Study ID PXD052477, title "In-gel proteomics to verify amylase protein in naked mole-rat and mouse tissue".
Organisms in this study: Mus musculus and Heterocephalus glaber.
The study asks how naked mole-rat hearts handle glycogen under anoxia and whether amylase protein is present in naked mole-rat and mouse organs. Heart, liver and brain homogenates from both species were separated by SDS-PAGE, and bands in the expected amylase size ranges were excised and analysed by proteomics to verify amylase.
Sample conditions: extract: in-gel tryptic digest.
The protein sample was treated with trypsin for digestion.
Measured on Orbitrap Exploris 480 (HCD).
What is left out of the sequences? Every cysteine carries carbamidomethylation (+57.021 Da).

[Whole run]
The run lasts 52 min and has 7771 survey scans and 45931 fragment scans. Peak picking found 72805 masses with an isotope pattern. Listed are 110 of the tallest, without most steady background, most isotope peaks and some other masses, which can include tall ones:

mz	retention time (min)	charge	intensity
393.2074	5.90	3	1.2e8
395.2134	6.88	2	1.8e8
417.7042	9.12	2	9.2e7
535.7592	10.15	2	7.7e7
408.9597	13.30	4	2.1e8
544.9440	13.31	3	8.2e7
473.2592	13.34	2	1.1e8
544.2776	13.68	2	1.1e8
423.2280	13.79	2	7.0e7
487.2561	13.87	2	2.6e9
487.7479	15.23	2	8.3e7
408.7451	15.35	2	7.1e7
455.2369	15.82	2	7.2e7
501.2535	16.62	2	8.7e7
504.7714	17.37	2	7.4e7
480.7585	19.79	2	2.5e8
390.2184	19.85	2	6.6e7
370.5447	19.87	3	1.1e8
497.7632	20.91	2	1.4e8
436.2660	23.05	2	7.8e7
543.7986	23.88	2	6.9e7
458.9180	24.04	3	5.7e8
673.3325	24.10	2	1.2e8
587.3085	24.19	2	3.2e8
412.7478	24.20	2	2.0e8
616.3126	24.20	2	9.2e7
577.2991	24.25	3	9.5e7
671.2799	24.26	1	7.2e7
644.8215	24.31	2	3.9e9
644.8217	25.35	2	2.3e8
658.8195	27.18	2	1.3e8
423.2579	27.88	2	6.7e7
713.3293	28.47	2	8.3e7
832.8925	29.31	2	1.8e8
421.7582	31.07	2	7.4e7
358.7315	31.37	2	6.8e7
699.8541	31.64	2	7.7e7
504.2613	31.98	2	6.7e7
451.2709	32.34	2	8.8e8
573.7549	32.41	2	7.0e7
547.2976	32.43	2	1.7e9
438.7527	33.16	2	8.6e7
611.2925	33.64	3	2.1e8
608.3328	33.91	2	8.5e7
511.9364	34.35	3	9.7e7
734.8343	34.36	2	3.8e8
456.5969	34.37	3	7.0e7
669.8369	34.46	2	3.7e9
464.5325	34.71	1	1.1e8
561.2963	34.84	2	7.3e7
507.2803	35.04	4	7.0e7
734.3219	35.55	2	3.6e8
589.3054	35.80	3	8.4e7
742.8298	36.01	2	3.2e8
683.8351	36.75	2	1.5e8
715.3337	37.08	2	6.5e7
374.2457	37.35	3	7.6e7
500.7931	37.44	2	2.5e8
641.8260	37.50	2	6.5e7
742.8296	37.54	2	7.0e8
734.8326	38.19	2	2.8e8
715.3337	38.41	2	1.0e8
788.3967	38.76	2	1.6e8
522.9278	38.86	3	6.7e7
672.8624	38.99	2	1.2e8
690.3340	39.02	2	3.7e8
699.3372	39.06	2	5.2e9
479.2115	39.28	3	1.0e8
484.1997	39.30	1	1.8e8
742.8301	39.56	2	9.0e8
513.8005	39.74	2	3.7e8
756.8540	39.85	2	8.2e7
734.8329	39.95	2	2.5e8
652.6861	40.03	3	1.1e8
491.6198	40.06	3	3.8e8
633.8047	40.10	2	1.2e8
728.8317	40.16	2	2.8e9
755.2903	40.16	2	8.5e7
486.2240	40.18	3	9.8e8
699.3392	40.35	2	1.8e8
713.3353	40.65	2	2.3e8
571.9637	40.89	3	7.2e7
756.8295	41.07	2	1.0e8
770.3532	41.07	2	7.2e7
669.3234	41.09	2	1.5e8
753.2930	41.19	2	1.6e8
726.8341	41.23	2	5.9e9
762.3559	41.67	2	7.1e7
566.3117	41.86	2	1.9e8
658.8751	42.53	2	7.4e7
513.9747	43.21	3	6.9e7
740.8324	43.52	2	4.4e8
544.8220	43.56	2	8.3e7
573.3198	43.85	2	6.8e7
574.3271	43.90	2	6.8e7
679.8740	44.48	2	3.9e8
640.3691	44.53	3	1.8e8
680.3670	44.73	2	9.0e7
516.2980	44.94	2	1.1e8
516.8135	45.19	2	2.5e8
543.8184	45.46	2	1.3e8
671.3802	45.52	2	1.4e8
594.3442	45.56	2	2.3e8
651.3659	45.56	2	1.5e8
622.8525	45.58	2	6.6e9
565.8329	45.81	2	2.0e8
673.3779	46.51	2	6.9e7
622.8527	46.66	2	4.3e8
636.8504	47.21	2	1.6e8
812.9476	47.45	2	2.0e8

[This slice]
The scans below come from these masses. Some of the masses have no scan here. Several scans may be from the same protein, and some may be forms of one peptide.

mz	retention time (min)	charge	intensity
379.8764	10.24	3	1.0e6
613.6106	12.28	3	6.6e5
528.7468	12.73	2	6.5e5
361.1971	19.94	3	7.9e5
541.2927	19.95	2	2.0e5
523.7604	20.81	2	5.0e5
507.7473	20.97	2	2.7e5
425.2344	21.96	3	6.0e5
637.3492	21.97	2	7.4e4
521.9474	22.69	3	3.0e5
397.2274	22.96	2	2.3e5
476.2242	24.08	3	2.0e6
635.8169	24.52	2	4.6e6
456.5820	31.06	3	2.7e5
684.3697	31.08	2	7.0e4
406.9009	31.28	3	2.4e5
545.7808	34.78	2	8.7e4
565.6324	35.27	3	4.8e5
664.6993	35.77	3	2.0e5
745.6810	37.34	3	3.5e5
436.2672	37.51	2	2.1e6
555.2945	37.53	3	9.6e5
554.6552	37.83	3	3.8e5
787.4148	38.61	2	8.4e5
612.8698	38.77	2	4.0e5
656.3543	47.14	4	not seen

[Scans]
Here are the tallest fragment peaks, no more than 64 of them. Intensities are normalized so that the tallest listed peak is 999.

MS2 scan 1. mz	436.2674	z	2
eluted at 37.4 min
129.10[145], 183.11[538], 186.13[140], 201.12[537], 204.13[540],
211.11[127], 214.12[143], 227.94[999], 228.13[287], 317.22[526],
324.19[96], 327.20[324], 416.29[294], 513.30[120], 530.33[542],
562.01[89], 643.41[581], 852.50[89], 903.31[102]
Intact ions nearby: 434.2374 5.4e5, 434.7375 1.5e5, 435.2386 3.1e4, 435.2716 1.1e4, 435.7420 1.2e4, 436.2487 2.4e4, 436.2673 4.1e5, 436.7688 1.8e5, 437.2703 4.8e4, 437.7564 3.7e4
Ion assignments:
204.13,y2+
317.22,y3+
416.29,y4+
530.33,y5+
643.41,y6+
129.10,y1-H2O+
186.13,y2-H2O+
513.30,y5-NH3+
211.11,b2-H2O+
324.19,b3-H2O+
201.12,a2+
214.12,internal NV
228.13,internal LN
327.20,internal VLN
Call: EVLNVLGK
How sure: 98%

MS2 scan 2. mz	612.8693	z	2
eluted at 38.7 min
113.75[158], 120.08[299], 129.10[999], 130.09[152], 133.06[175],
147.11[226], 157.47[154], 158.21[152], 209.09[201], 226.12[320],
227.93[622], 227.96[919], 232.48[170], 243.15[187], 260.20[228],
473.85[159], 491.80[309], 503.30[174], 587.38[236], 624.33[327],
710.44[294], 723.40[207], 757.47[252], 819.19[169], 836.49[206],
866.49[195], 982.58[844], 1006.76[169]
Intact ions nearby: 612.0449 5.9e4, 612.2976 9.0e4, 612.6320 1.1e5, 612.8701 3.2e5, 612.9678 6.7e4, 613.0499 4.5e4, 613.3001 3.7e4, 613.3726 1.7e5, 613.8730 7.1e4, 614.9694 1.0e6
Ion assignments:
147.11,y1+
260.20,y2+
587.38,y5+
757.47,y7+
982.58,y9+
491.80,y9++
243.15,b2+
866.49,b8+
129.10,y1-H2O+
130.09,y1-NH3+
226.12,b2-NH3+
624.33,internal PQAVLD
Call: KNPQAVLDVLK
How sure: 99%

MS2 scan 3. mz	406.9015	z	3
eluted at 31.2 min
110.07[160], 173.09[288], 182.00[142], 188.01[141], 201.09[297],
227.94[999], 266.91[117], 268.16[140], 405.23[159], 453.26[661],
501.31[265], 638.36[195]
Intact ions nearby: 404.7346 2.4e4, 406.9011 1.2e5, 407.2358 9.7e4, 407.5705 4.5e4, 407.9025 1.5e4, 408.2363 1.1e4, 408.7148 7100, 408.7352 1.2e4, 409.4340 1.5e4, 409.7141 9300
Ion assignments:
501.31,y5+
638.36,y6+
453.26,y9++
201.09,b2+
173.09,a2+
268.16,internal LPG
110.07,imm. H
Call: AELPGIHPVASK
How sure: 90%

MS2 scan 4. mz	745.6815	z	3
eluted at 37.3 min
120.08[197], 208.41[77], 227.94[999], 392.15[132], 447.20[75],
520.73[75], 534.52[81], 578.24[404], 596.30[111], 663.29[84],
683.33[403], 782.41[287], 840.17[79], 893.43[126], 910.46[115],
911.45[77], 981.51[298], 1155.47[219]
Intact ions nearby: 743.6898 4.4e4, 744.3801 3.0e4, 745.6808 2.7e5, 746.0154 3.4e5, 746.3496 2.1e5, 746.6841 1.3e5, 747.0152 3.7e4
Ion assignments:
596.30,y5+
683.33,y6+
782.41,y7+
910.46,y8+
981.51,y9+
520.73,b9++
1155.47,b10+
578.24,b10++
663.29,b12++
893.43,y8-NH3+
447.20,b8-H2O++
392.15,internal FED
120.08,imm. F
Call: M(ox)DKNASTFEDVAQVSSAYQK
How sure: 90%

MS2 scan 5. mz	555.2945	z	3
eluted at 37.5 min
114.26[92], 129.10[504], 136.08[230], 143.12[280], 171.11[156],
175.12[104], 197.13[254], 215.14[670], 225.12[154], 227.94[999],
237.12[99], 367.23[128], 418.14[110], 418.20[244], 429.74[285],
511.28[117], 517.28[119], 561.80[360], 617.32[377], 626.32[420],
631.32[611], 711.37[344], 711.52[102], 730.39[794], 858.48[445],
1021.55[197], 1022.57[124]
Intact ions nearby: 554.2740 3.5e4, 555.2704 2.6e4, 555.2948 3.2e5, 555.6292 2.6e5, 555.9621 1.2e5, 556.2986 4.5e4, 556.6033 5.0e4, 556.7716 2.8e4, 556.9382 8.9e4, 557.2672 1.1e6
Ion assignments:
175.12,y1+
418.20,y3+
517.28,y4+
631.32,y5+
730.39,y6+
858.48,y7+
429.74,y7++
1021.55,y8+
511.28,y8++
561.80,y9++
626.32,y10++
711.37,y12++
617.32,y10-H2O++
225.12,b2-H2O+
215.14,a2+
143.12,internal LG-CO
171.11,internal LG
136.08,imm. Y
Call: ELGLETYKVNVNER
How sure: 70%
Next best: ELGIETYKVNVNER - 30%

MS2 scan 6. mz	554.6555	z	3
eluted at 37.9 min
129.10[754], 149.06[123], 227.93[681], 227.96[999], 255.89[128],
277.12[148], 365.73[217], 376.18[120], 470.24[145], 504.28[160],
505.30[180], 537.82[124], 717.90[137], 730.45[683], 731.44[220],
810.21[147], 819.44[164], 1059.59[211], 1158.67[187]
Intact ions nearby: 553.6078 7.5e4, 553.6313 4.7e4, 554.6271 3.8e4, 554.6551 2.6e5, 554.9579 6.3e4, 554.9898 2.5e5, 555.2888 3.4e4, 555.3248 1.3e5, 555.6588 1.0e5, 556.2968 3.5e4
Ion assignments:
505.30,y5+
730.45,y7+
365.73,y7++
1059.59,y10+
1158.67,y11+
717.90,y13++
504.28,b4+
819.44,b7+
129.10,y1-H2O+
Call: KVEFVSELPKTVTGK
How sure: 90%

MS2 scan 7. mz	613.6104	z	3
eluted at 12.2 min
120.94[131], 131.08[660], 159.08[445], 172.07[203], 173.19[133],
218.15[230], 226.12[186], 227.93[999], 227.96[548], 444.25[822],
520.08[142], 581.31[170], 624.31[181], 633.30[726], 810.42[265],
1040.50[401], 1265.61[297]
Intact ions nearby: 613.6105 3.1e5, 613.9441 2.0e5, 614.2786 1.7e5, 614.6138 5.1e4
Ion assignments:
218.15,y2+
444.25,y4+
581.31,y5+
1040.50,y9+
1265.61,y11+
633.30,y11++
159.08,b2+
131.08,a2+
172.07,internal GN
226.12,internal PQ
Call: SAGNEDPQTETQHPEAK
How sure: 90%

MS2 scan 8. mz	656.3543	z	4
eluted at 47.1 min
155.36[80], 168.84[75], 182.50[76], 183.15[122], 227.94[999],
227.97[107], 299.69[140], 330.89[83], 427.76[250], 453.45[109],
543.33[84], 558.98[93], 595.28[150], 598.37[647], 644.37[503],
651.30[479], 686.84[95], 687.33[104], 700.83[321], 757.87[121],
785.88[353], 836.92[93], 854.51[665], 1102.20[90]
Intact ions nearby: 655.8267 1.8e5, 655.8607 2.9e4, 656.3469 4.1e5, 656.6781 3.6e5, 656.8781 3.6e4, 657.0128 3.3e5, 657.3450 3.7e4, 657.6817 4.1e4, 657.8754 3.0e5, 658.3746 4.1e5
Ion assignments:
543.33,y5+
644.37,y6+
854.51,y8+
427.76,y8++
595.28,b6+
651.30,b12++
700.83,b13++
785.88,b15++
Call: DTAAHVPDVHEEVLGVVPITTLGPR
How sure: 90%

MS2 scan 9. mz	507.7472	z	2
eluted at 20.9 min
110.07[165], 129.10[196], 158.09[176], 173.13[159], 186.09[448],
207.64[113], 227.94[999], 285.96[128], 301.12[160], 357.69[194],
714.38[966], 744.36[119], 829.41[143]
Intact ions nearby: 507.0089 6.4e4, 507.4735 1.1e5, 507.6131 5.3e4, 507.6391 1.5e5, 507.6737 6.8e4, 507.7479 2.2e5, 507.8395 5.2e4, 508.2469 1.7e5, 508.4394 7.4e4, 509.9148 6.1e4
Ion assignments:
714.38,y6+
357.69,y6++
829.41,y7+
186.09,b2+
301.12,b3+
158.09,a2+
Call: NADPAELER
How sure: 90%

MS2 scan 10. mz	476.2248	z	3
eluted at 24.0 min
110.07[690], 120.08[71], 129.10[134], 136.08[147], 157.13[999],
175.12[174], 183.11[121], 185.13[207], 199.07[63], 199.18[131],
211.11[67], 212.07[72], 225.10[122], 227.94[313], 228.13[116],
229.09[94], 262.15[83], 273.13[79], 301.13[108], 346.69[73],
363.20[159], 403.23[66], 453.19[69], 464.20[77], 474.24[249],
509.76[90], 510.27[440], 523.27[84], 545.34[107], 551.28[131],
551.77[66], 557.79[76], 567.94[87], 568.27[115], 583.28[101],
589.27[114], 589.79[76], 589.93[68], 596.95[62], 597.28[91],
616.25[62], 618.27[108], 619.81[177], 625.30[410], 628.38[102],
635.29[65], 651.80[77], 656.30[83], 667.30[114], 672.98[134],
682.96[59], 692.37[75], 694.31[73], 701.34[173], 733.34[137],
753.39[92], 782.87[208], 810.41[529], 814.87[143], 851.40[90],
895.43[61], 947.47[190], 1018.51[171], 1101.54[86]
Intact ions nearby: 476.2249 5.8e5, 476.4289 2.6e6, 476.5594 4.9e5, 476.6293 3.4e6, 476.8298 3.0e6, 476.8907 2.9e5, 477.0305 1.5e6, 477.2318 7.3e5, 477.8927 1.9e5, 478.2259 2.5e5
Ion assignments:
175.12,y1+
545.34,y4+
692.37,y5+
346.69,y5++
403.23,y6++
589.79,y9++
628.38,y5-CH4SO+
523.27,y8-H2O++
557.79,y9-CH4SO++
618.27,b10-NH3++
Call: M(ox)TDEEIM(ox)EKLR
How sure: 90%
Looks chimeric with: ALLNNSHYYHM(ox)AHGKDFTSR, charge 5, m/z 476.43; its peaks: b2+ 185.13, y2+ 262.15, y3+ 363.20, y4+ 510.27, y5+ 625.30, y6+ 753.39, y7+ 810.41, y8+ 947.47, y9+ 1018.51

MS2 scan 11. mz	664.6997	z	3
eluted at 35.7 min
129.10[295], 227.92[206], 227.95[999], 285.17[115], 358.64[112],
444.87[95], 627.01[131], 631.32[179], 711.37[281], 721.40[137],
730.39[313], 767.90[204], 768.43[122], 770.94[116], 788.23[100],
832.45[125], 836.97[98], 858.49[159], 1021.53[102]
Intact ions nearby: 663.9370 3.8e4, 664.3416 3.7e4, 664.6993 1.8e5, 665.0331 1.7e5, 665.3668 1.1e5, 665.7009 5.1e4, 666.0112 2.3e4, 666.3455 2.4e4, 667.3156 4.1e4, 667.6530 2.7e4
Ion assignments:
631.32,y5+
730.39,y6+
858.49,y7+
1021.53,y8+
711.37,y12++
767.90,y13++
832.45,y14++
627.01,y16+++
Call: LSKELGLETYKVNVNER
How sure: 65%
Next best: LSKELGIETYKVNVNER - 25%

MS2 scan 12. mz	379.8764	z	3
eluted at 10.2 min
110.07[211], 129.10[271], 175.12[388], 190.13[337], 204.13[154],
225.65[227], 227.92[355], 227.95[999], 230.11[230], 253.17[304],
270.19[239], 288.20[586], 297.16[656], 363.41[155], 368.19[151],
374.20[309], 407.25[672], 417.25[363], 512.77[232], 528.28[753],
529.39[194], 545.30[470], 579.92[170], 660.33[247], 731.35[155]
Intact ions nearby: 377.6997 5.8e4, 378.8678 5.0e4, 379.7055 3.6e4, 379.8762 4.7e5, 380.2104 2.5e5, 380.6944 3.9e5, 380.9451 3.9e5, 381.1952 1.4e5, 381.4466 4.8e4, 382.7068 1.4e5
Ion assignments:
175.12,y1+
288.20,y2+
417.25,y3+
545.30,y4+
660.33,y5+
512.77,y8++
270.19,b2+
407.25,b3+
204.13,b3++
297.16,b5++
528.28,y4-NH3+
253.17,b2-NH3+
374.20,precursor-NH3+++
110.07,imm. H
Call: LRHADQEIR
How sure: 99%

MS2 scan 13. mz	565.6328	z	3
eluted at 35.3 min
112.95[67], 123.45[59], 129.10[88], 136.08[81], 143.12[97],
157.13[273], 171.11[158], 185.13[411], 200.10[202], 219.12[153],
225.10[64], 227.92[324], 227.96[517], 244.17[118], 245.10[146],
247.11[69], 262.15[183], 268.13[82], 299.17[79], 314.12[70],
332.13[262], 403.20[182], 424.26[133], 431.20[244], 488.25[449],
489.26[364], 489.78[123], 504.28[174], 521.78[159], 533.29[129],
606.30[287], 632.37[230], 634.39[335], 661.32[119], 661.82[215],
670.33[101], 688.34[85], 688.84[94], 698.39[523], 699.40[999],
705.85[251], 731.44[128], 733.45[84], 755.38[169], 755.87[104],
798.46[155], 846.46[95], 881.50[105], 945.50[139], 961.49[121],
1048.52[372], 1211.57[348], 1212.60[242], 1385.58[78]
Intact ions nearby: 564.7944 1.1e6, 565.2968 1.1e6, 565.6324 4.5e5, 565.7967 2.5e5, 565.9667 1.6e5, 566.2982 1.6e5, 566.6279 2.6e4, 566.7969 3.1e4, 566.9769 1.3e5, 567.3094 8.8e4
Ion assignments:
262.15,y2+
504.28,y4+
632.37,y5+
731.44,y6+
846.46,y7+
961.49,y8+
1048.52,y9+
606.30,y10++
670.33,y11++
705.85,y12++
755.38,y13++
185.13,b2+
661.32,y11-H2O++
661.82,y11-NH3++
157.13,a2+
299.17,internal VAQ
136.08,imm. Y
Call: IAVAQYSDDVKLESR selected as M+1
How sure: 99%

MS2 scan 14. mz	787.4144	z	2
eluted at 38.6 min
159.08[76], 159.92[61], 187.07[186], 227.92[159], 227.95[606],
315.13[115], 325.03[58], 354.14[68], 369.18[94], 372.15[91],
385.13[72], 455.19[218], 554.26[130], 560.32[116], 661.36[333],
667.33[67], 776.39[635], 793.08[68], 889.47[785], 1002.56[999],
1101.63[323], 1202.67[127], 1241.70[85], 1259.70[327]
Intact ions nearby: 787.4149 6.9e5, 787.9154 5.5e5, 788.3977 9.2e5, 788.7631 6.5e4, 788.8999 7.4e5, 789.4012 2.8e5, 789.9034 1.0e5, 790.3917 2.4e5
Ion assignments:
560.32,y5+
661.36,y6+
776.39,y7+
889.47,y8+
1002.56,y9+
1101.63,y10+
1202.67,y11+
1259.70,y12+
187.07,b2+
315.13,b3+
372.15,b4+
1241.70,y12-H2O+
455.19,b5-H2O+
554.26,b6-H2O+
159.08,a2+
Call: DAQGTVLLDTTGQVR
How sure: 99%

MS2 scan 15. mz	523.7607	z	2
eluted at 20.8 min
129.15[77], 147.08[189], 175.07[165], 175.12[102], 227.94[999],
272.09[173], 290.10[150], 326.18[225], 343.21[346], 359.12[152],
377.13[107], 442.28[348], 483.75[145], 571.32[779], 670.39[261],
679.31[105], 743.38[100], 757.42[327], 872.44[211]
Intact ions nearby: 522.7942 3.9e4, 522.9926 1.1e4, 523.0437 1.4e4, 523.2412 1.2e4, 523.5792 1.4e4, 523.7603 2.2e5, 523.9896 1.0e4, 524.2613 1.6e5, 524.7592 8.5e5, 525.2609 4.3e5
Ion assignments:
175.12,y1+
343.21,y3+
442.28,y4+
571.32,y5+
670.39,y6+
757.42,y7+
872.44,y8+
175.07,b2+
290.10,b3+
377.13,b4+
326.18,y3-NH3+
272.09,b3-H2O+
359.12,b4-H2O+
147.08,a2+
Call: SSDSVEVPAR
How sure: 99%

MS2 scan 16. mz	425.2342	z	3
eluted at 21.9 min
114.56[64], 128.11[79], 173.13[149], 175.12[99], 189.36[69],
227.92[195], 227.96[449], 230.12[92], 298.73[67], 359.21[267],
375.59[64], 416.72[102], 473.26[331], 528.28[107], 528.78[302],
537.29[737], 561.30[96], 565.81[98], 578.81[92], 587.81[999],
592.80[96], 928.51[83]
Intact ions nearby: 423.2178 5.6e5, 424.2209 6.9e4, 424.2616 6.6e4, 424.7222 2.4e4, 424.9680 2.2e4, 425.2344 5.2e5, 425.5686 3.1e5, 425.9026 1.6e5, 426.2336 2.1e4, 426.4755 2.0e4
Ion assignments:
175.12,y1+
561.30,y5+
359.21,y6++
416.72,y7++
473.26,y8++
537.29,y9++
587.81,y10++
528.28,y9-H2O++
528.78,y9-NH3++
578.81,y10-H2O++
173.13,a2+
230.12,internal TQ
Call: VTQLDREGLSR
How sure: 99%

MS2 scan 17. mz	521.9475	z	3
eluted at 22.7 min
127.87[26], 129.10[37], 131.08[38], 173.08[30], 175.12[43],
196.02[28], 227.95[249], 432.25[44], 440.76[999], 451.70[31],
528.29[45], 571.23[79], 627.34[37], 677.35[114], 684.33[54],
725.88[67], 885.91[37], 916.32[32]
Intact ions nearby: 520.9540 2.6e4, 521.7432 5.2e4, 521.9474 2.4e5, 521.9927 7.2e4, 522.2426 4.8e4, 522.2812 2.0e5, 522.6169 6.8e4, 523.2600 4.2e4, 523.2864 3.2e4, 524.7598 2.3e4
Ion assignments:
175.12,y1+
528.29,y4+
440.76,y7++
677.35,y11++
725.88,y12++
684.33,b6+
432.25,y7-NH3++
571.23,internal PTQED
Call: LPTQEDPRVPQQR
How sure: 90%

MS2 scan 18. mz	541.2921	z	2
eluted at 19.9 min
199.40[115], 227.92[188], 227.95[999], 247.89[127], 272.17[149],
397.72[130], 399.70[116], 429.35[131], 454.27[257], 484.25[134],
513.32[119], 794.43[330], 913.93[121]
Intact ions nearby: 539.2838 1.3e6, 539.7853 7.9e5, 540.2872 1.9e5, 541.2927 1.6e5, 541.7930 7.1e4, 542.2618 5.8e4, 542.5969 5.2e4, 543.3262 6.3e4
Ion assignments:
272.17,y2+
513.32,y4+
794.43,y7+
397.72,y7++
454.27,y8++
Call: SSLGSHQLPR
How sure: 90%

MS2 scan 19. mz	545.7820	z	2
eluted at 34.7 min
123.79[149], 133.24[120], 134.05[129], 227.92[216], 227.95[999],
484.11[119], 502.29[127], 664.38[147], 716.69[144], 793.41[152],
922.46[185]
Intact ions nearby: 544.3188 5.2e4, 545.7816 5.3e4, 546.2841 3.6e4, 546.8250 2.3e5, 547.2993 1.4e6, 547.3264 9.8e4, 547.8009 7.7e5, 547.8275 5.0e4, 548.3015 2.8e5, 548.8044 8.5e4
Ion assignments:
664.38,y6+
793.41,y7+
922.46,y8+
Call: APEELSFAAR
How sure: 90%

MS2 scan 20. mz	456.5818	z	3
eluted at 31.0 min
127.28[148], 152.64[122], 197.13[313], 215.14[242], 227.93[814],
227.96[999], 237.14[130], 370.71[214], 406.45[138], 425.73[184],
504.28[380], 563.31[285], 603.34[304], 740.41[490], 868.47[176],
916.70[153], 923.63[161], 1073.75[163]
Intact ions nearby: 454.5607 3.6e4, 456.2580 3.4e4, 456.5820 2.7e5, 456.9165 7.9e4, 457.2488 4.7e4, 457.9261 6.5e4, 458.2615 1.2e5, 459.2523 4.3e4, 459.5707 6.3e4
Ion assignments:
504.28,y4+
603.34,y5+
740.41,y6+
370.71,y6++
868.47,y7+
563.31,y10++
425.73,y7-H2O++
215.14,a2+
Call: ELGTVQHVISER
How sure: 90%

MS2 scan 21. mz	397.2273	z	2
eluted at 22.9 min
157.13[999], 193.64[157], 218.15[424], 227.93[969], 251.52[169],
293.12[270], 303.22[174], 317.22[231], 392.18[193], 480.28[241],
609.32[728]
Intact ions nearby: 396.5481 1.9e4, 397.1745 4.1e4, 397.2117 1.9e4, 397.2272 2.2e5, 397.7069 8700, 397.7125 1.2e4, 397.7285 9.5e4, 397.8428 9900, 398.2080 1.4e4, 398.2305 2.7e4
Ion assignments:
218.15,y2+
317.22,y3+
480.28,y4+
609.32,y5+
157.13,a2+
392.18,internal EYV
Call: ALEYVAK
How sure: 99%

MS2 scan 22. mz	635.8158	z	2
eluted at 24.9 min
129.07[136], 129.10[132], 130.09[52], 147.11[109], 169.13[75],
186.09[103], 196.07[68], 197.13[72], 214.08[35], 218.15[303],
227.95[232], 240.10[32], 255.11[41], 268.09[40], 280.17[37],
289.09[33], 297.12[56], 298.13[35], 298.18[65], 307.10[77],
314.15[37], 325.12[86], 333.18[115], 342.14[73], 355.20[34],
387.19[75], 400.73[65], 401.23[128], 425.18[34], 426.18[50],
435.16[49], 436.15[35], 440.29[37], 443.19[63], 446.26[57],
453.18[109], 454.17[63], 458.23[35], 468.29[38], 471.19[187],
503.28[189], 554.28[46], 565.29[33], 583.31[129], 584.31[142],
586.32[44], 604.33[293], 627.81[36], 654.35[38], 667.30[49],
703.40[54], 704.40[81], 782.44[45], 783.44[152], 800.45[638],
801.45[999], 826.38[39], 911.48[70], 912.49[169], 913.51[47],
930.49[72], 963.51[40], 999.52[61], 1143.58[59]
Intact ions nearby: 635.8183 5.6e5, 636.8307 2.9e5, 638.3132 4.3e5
Ion assignments: -
Call: unassigned

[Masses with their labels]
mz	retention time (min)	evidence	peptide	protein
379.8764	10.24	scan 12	LRHADQEIR	Mvp
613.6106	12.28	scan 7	SAGNEDPQTETQHPEAK	Bag3
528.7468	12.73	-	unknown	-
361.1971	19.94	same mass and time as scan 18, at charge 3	SSLGSHQLPR	Bag3
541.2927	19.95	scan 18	SSLGSHQLPR	Bag3
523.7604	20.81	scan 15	SSDSVEVPAR	Col6a3
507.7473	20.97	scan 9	NADPAELER	Col6a3
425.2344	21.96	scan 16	VTQLDREGLSR	Col6a3
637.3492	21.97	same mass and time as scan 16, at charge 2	VTQLDREGLSR	Col6a3
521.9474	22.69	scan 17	LPTQEDPRVPQQR	CCDC22
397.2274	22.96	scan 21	ALEYVAK	Col6a3
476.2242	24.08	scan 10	M(ox)TDEEIM(ox)EKLR	Pak2
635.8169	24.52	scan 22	unknown	-
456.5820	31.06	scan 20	ELGTVQHVISER	Col6a3
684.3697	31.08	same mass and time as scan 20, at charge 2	ELGTVQHVISER	Col6a3
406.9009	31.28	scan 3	AELPGIHPVASK	UMPS
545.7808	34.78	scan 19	APEELSFAAR	UMPS
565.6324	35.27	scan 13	IAVAQYSDDVKLESR selected as M+1	Col6a3
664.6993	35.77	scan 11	LSKELGLETYKVNVNER (I or L uncertain)	MAOA
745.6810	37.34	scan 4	M(ox)DKNASTFEDVAQVSSAYQK	Cttn
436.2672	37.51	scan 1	EVLNVLGK	MAOA
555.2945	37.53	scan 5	ELGLETYKVNVNER (I or L uncertain)	MAOA
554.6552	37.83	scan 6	KVEFVSELPKTVTGK	Acsm1
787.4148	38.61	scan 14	DAQGTVLLDTTGQVR	Mvp
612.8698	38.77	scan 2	KNPQAVLDVLK	Pak2 (or a close relative)
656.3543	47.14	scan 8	DTAAHVPDVHEEVLGVVPITTLGPR	Mvp

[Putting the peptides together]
- Scans 1, 5 and 11: 3 peptides of Amine oxidase (MAOA, A0A0P6JY02, Heterocephalus glaber). These scans cover residues 80-96 and 458-465 of its 527 residues.
- Scans 2 and 10: 2 peptides of Serine/threonine-protein kinase PAK 2 (Pak2, Q8CIN4, Mus musculus). These scans cover residues 118-128 and 227-237 of its 524 residues. 1 of the peptides could also come from a close relative.
- Scans 3 and 19: 2 peptides of Uridine 5'-monophosphate synthase (UMPS, G5AQ72, Heterocephalus glaber). These scans cover residues 221-242 of its 480 residues.
- Scans 7 and 18: 2 peptides of BAG family molecular chaperone regulator 3 (Bag3, G5BVW6, Heterocephalus glaber). These scans cover residues 299-308 and 645-661 of its 680 residues.
- Scans 8, 12 and 14: 3 peptides of Major vault protein (Mvp, A0AAX6PN90, Heterocephalus glaber). These scans cover residues 77-100 and 264-288 of its 901 residues.
- Scans 9, 13, 15, 16, 20 and 21: 6 peptides of Collagen alpha-3(VI) chain (Col6a3, A0AAX6S4S0, Heterocephalus glaber). These scans cover residues 873-887, 950-959, 975-983, 1191-1213 and 1514-1520 of its 3171 residues.